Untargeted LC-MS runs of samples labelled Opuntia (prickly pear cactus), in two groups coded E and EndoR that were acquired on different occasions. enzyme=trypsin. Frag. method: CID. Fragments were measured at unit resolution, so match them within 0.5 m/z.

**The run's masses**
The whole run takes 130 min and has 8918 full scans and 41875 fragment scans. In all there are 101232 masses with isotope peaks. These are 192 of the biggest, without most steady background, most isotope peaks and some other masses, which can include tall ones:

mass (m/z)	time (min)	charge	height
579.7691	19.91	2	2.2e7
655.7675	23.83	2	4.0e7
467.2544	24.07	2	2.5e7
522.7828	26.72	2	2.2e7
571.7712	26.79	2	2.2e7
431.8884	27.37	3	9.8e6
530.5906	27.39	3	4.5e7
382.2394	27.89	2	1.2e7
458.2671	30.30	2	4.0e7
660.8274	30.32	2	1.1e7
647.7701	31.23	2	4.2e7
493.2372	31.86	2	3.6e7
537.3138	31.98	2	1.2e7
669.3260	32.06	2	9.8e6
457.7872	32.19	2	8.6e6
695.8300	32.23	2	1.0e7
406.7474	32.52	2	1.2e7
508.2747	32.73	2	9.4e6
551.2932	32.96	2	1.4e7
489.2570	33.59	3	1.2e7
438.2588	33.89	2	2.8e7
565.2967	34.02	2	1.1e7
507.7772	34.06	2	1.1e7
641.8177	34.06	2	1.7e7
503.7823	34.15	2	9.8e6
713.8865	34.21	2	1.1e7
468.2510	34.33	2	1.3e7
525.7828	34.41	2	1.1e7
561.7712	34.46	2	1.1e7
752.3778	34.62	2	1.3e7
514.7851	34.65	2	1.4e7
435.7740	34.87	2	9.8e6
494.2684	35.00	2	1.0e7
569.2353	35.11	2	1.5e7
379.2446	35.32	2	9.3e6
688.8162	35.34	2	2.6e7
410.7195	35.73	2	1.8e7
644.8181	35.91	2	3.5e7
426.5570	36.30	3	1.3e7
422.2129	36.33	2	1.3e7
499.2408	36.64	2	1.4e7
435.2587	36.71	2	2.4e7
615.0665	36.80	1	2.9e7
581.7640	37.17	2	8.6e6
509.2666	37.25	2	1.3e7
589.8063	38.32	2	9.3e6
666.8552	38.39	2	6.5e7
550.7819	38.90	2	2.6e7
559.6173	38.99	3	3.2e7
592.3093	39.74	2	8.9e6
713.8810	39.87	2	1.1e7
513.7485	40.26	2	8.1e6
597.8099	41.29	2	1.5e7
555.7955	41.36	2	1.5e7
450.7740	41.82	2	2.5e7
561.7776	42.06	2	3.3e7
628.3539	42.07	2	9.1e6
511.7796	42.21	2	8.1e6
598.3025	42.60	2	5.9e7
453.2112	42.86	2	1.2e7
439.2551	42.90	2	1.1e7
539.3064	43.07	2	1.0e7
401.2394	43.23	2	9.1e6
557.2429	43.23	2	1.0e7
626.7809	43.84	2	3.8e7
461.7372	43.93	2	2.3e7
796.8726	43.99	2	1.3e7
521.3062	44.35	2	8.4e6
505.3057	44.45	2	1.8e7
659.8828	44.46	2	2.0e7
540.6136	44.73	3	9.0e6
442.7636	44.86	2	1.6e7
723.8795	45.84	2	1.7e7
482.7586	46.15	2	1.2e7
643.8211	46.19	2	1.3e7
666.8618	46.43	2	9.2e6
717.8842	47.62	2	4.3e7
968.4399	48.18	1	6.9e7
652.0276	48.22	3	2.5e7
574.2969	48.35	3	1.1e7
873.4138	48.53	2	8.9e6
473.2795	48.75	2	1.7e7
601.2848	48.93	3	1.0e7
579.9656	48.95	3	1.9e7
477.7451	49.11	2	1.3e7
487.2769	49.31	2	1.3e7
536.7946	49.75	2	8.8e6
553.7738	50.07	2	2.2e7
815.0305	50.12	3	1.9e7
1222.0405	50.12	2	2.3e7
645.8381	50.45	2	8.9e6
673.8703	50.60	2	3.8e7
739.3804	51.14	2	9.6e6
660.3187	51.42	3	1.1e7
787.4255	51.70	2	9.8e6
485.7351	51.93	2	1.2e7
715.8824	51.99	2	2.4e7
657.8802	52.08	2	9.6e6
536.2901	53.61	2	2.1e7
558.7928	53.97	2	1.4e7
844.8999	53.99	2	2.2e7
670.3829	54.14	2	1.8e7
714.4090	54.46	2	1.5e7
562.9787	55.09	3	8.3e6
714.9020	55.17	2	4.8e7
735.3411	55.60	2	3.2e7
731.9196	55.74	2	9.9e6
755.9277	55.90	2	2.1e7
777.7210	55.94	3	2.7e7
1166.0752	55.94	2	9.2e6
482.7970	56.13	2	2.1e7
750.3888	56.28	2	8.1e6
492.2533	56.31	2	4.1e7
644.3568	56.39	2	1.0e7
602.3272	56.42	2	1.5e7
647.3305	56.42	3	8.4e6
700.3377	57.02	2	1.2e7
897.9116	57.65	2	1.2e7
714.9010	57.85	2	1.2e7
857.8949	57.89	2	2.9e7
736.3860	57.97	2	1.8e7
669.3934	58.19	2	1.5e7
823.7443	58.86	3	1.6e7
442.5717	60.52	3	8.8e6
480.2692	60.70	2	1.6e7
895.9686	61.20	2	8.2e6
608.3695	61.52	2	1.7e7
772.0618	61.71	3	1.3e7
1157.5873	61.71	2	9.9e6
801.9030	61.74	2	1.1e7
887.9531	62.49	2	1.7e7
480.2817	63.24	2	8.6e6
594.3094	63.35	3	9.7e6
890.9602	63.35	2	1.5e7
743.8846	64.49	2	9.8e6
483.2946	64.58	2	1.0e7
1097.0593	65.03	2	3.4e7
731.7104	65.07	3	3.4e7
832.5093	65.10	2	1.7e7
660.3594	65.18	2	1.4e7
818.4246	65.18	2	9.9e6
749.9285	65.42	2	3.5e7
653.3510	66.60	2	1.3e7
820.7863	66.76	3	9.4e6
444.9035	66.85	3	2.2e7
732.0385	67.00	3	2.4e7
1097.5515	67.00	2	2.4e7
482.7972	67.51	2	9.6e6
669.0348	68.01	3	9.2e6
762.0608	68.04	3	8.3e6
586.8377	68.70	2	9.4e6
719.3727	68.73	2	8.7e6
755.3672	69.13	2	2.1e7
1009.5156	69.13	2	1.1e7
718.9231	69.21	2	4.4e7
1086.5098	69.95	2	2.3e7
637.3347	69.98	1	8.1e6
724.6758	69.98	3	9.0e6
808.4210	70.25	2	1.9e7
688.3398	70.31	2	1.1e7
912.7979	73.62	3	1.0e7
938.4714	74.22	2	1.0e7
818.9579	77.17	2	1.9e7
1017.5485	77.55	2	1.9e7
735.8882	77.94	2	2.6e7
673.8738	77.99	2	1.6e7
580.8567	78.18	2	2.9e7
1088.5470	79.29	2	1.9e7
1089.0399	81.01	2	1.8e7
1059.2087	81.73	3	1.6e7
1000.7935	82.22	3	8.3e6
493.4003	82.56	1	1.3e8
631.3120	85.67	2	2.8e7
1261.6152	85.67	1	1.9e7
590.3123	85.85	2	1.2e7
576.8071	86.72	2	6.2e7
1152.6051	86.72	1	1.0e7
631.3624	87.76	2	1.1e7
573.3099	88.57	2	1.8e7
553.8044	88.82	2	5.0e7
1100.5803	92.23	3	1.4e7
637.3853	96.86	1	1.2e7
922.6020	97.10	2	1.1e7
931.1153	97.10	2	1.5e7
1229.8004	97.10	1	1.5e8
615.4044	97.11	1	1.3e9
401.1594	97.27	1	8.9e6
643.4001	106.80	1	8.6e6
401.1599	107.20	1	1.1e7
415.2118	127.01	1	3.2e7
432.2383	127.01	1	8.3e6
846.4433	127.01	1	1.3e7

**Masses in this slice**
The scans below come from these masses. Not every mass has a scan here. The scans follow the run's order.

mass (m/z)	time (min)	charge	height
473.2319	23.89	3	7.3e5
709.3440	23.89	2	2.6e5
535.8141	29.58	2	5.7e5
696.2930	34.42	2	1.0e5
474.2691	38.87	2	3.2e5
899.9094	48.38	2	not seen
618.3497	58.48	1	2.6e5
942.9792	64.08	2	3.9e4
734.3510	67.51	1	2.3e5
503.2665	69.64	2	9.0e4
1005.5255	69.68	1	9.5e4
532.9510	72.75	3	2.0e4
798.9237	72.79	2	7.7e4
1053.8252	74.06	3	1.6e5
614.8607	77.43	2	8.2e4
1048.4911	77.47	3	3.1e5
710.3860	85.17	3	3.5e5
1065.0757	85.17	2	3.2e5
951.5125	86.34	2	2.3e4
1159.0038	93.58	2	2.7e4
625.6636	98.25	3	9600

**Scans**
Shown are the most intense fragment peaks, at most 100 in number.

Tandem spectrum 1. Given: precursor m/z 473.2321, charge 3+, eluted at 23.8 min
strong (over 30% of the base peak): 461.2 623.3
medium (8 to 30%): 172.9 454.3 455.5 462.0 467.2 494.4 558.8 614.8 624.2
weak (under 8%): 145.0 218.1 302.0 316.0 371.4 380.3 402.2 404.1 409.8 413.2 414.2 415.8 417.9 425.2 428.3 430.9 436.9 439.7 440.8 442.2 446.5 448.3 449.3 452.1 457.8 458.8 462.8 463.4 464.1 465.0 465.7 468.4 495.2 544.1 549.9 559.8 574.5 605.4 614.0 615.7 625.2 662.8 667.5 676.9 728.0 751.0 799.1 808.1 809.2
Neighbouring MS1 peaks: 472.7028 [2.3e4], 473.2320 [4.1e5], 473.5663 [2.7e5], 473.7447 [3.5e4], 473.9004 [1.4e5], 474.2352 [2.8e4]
Sequence: GDEEDLQKENIK
Confidence: 98%
Labelled peaks: 623.3 = y10++ | 558.8 = y9++ | 467.2 = p-H2O+++ | 494.4 = y8++ | 454.3 = y11+++ | 172.9 = b2 | 614.8 = y10-NH3++ or y10-H2O++ | 436.9 = y7++ | 549.9 = y9-H2O++ | 413.2 = b4-H2O | 380.3 = y6++

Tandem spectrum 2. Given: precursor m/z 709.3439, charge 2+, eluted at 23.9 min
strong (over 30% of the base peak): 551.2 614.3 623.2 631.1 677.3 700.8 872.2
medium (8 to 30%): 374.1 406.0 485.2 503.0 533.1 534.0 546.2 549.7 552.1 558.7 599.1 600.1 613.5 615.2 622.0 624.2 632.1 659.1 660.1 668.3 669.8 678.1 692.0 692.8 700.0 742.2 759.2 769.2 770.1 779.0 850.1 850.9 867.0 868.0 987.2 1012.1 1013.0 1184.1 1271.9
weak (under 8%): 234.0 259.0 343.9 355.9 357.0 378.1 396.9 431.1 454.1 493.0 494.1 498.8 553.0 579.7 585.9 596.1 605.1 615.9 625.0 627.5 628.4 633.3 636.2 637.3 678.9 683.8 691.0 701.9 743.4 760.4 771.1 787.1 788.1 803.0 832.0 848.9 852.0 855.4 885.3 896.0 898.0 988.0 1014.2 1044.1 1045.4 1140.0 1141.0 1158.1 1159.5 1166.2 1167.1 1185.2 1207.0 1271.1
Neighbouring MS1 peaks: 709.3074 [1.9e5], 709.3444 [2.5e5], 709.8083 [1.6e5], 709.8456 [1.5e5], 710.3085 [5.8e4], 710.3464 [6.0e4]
Sequence: GDEEDLQKENIK
Confidence: 99%
Labelled peaks: 623.2 = y10++ | 614.3 = y10-H2O++ or y5-NH3 | 872.2 = y7 | 631.1 = y5 | 503.0 = y4 | 769.2 = b7-H2O | 632.1 = y5 iso1 | 700.0 = p-H2O++ | 558.7 = y9++ | 759.2 = y6 | 742.2 = y6-NH3 | 374.1 = y3 | 659.1 = b6 | 546.2 = b5 | 987.2 = y8 | 1044.1 = b9 | 787.1 = b7 | 988.0 = y8 iso1 | 855.4 = y7-NH3 | 743.4 = y6-NH3 iso1 | 431.1 = b4

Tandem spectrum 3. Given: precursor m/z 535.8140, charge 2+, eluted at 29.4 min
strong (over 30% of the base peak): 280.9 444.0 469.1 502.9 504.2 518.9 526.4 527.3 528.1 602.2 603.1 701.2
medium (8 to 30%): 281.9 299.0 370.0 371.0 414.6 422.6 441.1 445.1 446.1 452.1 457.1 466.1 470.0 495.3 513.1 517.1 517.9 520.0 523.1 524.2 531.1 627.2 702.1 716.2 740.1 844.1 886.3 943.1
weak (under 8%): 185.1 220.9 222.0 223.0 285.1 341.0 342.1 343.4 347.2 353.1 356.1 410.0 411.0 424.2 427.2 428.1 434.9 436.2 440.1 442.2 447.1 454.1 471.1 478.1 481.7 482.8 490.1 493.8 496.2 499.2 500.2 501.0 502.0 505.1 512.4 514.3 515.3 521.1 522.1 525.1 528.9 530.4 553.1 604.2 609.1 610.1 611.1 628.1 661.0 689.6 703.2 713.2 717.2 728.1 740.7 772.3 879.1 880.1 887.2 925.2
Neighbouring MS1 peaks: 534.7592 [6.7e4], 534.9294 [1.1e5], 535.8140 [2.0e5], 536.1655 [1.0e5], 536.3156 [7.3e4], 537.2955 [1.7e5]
Sequence: ALNAVASPTVK
Confidence: 99%
Labelled peaks: 602.2 = y6 | 280.9 = b3-H2O | 444.0 = y4 or y9++ | 469.1 = b5 | 603.1 = y6 iso1 | 701.2 = y7 | 526.4 = p-H2O++ | 370.0 = b4 | 627.2 = b7 | 531.1 = y5 | 470.0 = b5 iso1 | 523.1 = b6-NH3 | 702.1 = y7 iso1 | 513.1 = y5-H2O | 452.1 = b5-NH3 | 886.3 = y9 | 299.0 = b3 | 441.1 = a5 | 628.1 = b7 iso1 | 522.1 = b6-H2O | 772.3 = y8 | 887.2 = y9 iso1 | 347.2 = y3 | 353.1 = b4-NH3

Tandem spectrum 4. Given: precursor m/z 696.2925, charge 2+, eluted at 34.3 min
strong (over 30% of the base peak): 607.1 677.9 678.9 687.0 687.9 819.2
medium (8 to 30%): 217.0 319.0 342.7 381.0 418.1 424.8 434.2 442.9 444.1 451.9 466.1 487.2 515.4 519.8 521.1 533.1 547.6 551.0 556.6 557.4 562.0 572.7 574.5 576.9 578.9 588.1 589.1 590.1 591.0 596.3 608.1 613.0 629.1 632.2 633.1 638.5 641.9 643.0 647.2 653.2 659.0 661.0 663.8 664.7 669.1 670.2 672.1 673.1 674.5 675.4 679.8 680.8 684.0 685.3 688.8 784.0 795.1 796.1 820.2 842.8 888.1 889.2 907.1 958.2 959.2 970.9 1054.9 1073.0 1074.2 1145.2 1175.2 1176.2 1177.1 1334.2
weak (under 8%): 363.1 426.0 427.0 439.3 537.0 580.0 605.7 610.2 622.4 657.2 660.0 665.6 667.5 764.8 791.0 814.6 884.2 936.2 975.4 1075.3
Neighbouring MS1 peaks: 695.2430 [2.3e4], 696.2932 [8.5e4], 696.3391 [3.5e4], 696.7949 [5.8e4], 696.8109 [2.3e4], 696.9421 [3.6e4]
Sequence: SEGC(cam)YVYDVN(deam)GK
Confidence: 90%
Labelled peaks: 687.0 = p-H2O++ | 418.1 = y4 | 533.1 = y5 | 434.2 = b4 | 217.0 = b2

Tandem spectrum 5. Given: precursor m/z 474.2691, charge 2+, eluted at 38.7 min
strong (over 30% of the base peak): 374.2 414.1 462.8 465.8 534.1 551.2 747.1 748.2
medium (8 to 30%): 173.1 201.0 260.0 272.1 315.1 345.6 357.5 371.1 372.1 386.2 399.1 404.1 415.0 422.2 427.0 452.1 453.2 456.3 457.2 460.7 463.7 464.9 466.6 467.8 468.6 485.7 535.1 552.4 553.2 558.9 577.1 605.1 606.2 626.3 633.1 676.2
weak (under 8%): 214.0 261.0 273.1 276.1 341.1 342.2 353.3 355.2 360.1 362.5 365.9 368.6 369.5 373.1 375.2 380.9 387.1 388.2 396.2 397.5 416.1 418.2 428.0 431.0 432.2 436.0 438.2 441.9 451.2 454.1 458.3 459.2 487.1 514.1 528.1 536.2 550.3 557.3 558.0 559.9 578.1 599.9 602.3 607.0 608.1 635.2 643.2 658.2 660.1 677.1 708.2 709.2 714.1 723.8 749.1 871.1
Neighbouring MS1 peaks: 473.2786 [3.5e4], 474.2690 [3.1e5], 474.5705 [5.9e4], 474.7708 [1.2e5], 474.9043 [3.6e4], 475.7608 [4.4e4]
Sequence: SINVYVPR
Confidence: 99%
Labelled peaks: 534.1 = y4 | 414.1 = b4 | 747.1 = y6 | 374.2 = y6++ | 535.1 = y4 iso1 | 371.1 = y3 | 173.1 = a2 | 201.0 = b2 | 272.1 = y2 | 633.1 = y5 | 315.1 = b3 | 415.0 = b4 iso1 | 577.1 = b5 | 676.2 = b6 | 372.1 = y3 iso1 | 658.2 = b6-H2O | 396.2 = b4-H2O | 578.1 = b5 iso1 | 677.1 = b6 iso1

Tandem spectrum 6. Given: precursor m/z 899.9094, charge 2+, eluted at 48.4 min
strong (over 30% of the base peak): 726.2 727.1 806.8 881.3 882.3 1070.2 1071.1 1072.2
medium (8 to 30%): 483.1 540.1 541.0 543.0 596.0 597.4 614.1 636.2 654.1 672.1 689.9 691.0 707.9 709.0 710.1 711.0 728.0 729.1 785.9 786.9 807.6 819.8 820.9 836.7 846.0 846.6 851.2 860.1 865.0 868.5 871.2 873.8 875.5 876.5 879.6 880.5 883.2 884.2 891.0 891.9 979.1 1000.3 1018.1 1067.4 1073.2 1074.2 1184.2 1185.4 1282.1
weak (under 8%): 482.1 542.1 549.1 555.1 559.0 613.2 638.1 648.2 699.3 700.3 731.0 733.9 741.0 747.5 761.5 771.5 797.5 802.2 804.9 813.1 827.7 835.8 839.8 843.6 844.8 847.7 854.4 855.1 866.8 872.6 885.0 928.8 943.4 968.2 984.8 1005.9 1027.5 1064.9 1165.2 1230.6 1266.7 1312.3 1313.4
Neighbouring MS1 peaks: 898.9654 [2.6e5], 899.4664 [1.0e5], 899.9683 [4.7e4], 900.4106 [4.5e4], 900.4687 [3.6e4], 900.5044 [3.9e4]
Sequence: none found

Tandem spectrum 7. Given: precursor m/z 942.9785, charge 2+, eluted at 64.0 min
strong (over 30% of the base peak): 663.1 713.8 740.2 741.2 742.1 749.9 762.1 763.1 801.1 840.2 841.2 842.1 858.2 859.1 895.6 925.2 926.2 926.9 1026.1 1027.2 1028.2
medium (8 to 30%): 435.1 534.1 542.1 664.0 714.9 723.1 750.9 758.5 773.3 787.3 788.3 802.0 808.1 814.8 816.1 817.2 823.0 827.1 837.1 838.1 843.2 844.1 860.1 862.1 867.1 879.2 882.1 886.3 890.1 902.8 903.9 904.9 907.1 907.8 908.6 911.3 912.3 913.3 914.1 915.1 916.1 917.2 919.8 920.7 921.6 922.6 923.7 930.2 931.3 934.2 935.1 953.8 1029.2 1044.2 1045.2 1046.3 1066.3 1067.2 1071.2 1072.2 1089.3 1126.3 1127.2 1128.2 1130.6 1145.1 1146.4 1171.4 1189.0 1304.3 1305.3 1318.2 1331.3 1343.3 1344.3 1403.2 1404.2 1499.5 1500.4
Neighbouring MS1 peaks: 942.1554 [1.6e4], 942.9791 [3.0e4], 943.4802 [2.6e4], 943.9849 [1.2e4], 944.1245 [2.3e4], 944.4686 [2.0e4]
Sequence: EQEPQFVWTPTPLNAK
Confidence: 90%
Labelled peaks: 841.2 = y8 | 1027.2 = y9 | 740.2 = y7 | 749.9 = y13++ | 1028.2 = y9 iso1 | 842.1 = y8 iso1 | 840.2 = b7-H2O | 858.2 = b7 | 1127.2 = b9-H2O | 1343.3 = b11 | 1126.3 = y10 | 542.1 = y5 | 1044.2 = b8 | 1128.2 = b9-H2O iso1 | 1344.3 = b11 iso1

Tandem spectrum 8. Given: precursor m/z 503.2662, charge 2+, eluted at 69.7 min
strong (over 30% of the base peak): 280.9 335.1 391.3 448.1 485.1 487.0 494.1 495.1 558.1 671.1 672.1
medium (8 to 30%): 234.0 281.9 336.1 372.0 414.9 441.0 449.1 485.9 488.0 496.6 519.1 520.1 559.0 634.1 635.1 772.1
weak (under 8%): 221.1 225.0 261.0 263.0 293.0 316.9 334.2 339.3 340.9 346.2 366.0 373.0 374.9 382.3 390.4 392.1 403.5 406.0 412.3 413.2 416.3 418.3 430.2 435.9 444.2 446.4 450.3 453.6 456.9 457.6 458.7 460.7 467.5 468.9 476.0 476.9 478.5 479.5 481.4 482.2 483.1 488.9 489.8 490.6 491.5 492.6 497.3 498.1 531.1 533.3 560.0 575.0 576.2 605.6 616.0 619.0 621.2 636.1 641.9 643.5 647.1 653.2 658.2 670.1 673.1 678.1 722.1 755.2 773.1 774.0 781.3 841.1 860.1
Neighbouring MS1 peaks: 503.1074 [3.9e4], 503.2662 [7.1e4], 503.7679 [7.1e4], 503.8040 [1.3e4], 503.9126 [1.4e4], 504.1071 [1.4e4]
Sequence: (pyro)-QLFDALTSK
Confidence: 98%
Labelled peaks: 335.1 = y3 | 671.1 = b6 | 494.1 = p-H2O++ | 558.1 = b5 | 448.1 = y4 | 487.0 = b4 | 672.1 = b6 iso1 | 391.3 = y7++ | 519.1 = y5 | 634.1 = y6 | 559.0 = b5 iso1 | 772.1 = b7 | 234.0 = y2 | 372.0 = b3 | 635.1 = y6 iso1 | 449.1 = y4 iso1 | 773.1 = b7 iso1 | 755.2 = b7-NH3 | 653.2 = b6-H2O | 781.3 = y7 | 225.0 = b2 | 373.0 = b3 iso1

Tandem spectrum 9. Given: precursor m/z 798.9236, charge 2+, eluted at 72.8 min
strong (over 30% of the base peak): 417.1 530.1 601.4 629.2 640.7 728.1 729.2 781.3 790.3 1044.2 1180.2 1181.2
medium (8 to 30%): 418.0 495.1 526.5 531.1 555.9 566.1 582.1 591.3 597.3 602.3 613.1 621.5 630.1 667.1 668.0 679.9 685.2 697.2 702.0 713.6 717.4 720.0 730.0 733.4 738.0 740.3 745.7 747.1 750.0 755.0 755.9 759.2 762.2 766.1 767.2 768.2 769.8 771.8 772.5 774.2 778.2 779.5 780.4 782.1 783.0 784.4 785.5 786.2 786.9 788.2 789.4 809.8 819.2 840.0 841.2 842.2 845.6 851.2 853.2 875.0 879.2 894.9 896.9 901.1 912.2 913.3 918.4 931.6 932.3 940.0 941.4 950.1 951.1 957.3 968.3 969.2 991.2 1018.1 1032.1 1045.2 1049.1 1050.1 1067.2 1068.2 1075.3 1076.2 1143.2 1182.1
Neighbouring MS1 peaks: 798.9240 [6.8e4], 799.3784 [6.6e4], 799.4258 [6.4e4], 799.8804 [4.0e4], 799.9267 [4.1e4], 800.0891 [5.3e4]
Sequence: ESSFAYALVVLNQR
Confidence: 99%
Labelled peaks: 417.1 = y3 | 629.2 = y5 | 530.1 = y4 | 728.1 = y6 | 1180.2 = b11 | 1181.2 = b11 iso1 | 630.1 = y5 iso1 | 841.2 = y7 | 1067.2 = b10 | 968.3 = b9 | 531.1 = y4 iso1 | 1068.2 = b10 iso1 | 912.2 = y8 | 418.0 = y3 iso1 | 842.2 = y7 iso1 | 1075.3 = y9 | 685.2 = b6 | 1076.2 = y9 iso1 | 667.1 = b6-H2O | 738.0 = b7-H2O

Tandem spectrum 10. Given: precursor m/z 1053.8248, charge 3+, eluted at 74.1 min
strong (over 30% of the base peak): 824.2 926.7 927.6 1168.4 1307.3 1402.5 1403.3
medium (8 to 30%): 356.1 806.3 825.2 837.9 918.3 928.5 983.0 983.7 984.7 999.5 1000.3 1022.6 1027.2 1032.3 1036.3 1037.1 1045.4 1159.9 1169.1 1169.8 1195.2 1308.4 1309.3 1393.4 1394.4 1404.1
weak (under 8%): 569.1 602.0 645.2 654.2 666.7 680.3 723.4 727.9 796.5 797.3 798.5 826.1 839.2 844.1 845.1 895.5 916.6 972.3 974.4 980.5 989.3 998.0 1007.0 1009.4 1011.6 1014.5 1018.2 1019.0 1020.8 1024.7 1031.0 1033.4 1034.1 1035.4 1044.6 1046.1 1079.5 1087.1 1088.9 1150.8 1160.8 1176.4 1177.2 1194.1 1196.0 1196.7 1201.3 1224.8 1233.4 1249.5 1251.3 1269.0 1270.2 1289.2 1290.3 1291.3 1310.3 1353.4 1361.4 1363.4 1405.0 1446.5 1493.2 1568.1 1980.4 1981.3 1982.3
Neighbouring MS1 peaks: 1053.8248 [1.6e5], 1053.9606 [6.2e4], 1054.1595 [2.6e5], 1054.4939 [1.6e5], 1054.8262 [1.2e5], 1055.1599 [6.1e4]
Sequence: APIGVGDTIPDGTLPYFDENDQM(ox)QNVSIH
Confidence: 99%
Labelled peaks: 1402.5 = b26++ | 926.7 = y15++ | 1168.4 = y20++ | 1307.3 = b14 | 824.2 = b9 | 356.1 = y3 | 1036.3 = b11 | 1308.4 = b14 iso1 | 825.2 = b9 iso1 | 983.7 = y16++ | 806.3 = b9-H2O | 1037.1 = b11 iso1 | 1393.4 = b26-H2O++ | 918.3 = y15-NH3++ or y15-H2O++ | 1159.9 = y20-NH3++ or y20-H2O++ | 1201.3 = y10 | 569.1 = y5 | 844.1 = y7 | 1224.8 = y21++ | 1361.4 = y24++ | 1176.4 = b13-H2O | 972.3 = y8 | 654.2 = b14++

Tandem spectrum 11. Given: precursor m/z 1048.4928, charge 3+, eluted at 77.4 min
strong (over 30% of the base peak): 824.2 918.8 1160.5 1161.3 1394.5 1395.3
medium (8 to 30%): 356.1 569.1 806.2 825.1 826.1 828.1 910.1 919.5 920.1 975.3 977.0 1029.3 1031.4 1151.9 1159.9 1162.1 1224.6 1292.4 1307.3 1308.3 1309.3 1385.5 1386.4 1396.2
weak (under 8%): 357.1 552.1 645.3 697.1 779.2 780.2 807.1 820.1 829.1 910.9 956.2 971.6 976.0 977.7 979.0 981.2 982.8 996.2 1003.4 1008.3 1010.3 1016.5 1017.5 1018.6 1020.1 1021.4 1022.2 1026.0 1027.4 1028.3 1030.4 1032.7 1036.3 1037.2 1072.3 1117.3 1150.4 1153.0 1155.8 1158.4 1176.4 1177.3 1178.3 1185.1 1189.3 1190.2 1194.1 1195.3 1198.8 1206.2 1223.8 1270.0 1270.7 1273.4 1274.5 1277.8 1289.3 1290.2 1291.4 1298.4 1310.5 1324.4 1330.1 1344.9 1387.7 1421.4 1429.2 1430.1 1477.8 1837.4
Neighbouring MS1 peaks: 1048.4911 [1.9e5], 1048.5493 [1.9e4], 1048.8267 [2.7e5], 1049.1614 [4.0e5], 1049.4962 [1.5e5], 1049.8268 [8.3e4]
Relative to scan 10, this peptide measures about 16.00 Da lighter. Recurring here: scan 10's b9, b11, b14, y3 and y5. Moved by the same mass, divided by the ion's charge: scan 10's b26++ to 1394.5, y7 to 828.1, y8 to 956.2, y15++ to 918.8, y16++ to 975.3.
Sequence: APIGVGDTIPDGTLPYFDENDQMQNVSIH
Confidence: 90%
Labelled peaks: 1394.5 = b26++ | 918.8 = y15++ | 824.2 = b9 | 1160.5 = y20++ | 1307.3 = b14 | 825.1 = b9 iso1 | 1308.3 = b14 iso1 | 356.1 = y3 | 910.1 = y15-H2O++ or y15-NH3++ | 1151.9 = y20-NH3++ or y20-H2O++ | 806.2 = b9-H2O | 569.1 = y5 | 1385.5 = b26-H2O++ | 975.3 = y16++ | 828.1 = y7 | 1026.0 = y17++ | 807.1 = b9-H2O iso1 | 1036.3 = b11 | 697.1 = y6 | 956.2 = y8 | 357.1 = y3 iso1 | 1176.4 = b13-H2O | 829.1 = y7 iso1 | 552.1 = y5-NH3 | 1177.3 = b13-H2O iso1 | 1158.4 = b22++

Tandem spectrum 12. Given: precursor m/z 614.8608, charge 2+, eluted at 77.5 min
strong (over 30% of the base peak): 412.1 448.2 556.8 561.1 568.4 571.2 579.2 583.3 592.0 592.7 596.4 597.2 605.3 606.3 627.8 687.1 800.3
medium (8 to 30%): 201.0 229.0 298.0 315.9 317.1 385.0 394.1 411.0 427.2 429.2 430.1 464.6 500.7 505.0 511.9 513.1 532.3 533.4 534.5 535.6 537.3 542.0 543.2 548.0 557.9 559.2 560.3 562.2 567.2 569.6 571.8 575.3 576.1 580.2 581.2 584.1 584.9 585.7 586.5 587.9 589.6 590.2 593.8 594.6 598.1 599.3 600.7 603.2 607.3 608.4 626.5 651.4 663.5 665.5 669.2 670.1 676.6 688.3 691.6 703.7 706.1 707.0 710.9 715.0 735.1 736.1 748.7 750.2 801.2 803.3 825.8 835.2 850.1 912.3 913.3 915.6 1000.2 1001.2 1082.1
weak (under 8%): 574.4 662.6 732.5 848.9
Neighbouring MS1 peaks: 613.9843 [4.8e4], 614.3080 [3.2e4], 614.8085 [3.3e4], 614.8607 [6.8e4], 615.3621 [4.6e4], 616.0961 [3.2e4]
Sequence: DLSLIQELGLK
Confidence: 99%
Labelled peaks: 800.3 = y7 | 687.1 = y6 | 412.1 = y4-H2O | 542.0 = b5 | 913.3 = y8 | 317.1 = y3 | 801.2 = y7 iso1 | 1000.2 = y9 | 430.1 = y4 | 411.0 = b4-H2O | 315.9 = b3 | 912.3 = b8 | 229.0 = b2 | 298.0 = b3-H2O | 201.0 = a2 | 543.2 = b5 iso1 | 559.2 = y5 | 429.2 = b4

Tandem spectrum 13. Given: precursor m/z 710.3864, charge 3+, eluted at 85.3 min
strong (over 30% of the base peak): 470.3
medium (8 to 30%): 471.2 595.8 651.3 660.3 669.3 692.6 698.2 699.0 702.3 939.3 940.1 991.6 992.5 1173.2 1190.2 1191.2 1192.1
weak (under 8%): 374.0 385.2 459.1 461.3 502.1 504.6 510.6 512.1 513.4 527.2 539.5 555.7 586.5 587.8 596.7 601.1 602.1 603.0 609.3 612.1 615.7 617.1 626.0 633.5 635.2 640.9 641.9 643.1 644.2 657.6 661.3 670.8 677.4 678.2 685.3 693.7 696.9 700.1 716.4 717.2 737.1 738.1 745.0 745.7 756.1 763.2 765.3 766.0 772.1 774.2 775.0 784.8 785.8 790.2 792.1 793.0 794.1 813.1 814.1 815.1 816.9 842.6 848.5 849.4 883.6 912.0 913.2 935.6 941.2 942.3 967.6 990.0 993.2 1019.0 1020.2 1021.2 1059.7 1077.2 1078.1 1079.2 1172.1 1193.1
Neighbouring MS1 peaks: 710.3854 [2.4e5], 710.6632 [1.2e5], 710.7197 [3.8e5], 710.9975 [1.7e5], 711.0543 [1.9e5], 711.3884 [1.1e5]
Sequence: GTFGAQMVDLGLPQIVQNLK
Confidence: 99%
Labelled peaks: 470.3 = y8++ | 939.3 = y8 | 669.3 = y12++ | 1190.2 = b12 | 991.6 = b19++ | 1191.2 = b12 iso1 | 940.1 = y8 iso1 | 660.3 = y12-H2O++ | 595.8 = b12++ | 502.1 = y4 | 1020.2 = b10 | 1077.2 = b11 | 792.1 = b8 | 601.1 = y5 | 793.0 = b8 iso1 | 774.2 = b8-H2O | 1021.2 = b10 iso1 | 374.0 = y3 | 775.0 = b8-H2O iso1

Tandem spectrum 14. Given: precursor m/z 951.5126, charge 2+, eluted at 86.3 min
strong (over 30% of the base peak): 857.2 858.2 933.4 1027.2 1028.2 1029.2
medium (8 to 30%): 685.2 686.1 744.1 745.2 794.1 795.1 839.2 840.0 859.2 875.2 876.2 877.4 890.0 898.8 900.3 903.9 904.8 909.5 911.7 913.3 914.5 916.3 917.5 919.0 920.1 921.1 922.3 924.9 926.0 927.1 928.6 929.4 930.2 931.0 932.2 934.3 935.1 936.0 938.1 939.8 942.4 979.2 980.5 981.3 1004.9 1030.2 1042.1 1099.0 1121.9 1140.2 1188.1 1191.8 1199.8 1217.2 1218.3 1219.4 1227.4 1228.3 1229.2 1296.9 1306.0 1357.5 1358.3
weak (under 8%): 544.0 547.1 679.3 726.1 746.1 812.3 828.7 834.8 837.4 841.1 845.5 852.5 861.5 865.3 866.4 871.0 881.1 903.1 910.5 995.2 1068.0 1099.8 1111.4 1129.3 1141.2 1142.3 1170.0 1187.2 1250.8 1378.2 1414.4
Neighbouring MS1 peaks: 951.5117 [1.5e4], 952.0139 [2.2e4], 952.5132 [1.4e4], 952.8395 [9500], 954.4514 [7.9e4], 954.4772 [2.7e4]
Sequence: SVFDLISLPGGMPGAATLR
Confidence: 40%
Labelled peaks: 1027.2 = y11 | 1028.2 = y11 iso1 | 857.2 = b8-H2O | 858.2 = b8-H2O iso1 | 744.1 = b7-H2O | 685.2 = y7 | 875.2 = b8 | 745.2 = b7-H2O iso1 | 930.2 = y10 | 1140.2 = y12 | 1227.4 = y13 | 876.2 = b8 iso1 | 931.0 = y10 iso1 | 942.4 = p-H2O++ | 686.1 = y7 iso1 | 1228.3 = y13 iso1 | 1141.2 = y12 iso1 | 544.0 = b5-H2O

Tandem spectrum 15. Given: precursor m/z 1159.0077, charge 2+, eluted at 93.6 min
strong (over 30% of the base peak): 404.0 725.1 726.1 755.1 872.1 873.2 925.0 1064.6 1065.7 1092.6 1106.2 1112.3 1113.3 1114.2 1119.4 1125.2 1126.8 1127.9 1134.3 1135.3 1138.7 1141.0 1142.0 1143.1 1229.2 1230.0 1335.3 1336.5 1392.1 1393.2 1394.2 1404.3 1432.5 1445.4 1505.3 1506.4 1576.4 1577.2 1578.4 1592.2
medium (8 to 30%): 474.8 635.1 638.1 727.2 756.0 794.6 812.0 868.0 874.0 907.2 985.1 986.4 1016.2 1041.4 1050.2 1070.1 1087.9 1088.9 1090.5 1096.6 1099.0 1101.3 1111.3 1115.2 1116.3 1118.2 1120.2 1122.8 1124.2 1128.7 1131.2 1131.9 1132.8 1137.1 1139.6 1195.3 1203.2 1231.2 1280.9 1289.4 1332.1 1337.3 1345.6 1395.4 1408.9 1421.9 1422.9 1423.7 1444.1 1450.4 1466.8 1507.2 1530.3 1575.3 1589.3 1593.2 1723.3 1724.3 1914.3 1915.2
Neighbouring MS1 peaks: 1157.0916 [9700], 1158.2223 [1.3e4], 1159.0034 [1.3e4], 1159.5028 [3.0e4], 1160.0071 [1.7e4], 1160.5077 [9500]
Sequence: YDDEAFALYDELFSYAC(cam)PK
Confidence: 99%
Labelled peaks: 925.0 = b8 | 1576.4 = y13 | 1506.4 = y12 iso1 | 1505.3 = y12 | 872.1 = y7 | 1229.2 = y10 | 1577.2 = y13 iso1 | 725.1 = y6 | 1230.0 = y10 iso1 | 1445.4 = b12 | 873.2 = y7 iso1 | 404.0 = y3 | 985.1 = y8 | 1332.1 = b11 | 638.1 = y5 | 1070.1 = b9-H2O | 812.0 = b7 | 474.8 = y4 | 1203.2 = b10

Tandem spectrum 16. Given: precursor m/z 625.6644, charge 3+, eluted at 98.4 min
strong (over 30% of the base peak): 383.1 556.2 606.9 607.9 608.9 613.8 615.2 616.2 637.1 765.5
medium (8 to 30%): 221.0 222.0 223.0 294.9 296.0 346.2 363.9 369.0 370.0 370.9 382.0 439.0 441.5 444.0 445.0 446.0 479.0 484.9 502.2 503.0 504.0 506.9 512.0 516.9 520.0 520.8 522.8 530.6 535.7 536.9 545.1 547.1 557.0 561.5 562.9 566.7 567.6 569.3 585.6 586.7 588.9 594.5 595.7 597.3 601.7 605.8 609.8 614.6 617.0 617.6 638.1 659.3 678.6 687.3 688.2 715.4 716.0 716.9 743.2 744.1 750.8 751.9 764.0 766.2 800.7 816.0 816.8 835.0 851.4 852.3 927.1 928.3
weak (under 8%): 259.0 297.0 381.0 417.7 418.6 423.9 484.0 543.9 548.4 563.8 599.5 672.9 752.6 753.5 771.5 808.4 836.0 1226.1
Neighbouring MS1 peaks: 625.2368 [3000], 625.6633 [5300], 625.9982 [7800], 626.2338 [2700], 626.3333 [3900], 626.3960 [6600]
Sequence: ELEELEALLADFGVAQK
Confidence: 90%
Labelled peaks: 613.8 = b11++ | 765.5 = b14++ | 556.2 = b10++ | 502.2 = y5 | 520.8 = b9++ | 566.7 = y11++ | 445.0 = y4 | 687.3 = b12++ | 800.7 = b15++ | 743.2 = b6 | 503.0 = y5 iso1 | 418.6 = y8++ | 752.6 = y14++

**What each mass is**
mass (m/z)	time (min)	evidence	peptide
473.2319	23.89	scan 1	GDEEDLQKENIK
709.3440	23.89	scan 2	GDEEDLQKENIK
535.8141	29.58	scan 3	ALNAVASPTVK
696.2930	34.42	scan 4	SEGC(cam)YVYDVN(deam)GK
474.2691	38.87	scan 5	SINVYVPR
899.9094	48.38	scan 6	not assigned
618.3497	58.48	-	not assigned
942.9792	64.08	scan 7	EQEPQFVWTPTPLNAK
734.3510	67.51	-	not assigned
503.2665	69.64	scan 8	(pyro)-QLFDALTSK
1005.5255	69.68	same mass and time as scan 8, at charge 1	(pyro)-QLFDALTSK
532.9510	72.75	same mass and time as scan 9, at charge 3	ESSFAYALVVLNQR
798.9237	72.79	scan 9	ESSFAYALVVLNQR
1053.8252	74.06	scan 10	APIGVGDTIPDGTLPYFDENDQM(ox)QNVSIH
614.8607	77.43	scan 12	DLSLIQELGLK
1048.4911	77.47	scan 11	APIGVGDTIPDGTLPYFDENDQMQNVSIH
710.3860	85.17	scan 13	GTFGAQMVDLGLPQIVQNLK
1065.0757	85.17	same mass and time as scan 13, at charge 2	GTFGAQMVDLGLPQIVQNLK
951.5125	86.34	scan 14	SVFDLISLPGGMPGAATLR (only a guess)
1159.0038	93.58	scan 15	YDDEAFALYDELFSYAC(cam)PK
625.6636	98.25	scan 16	ELEELEALLADFGVAQK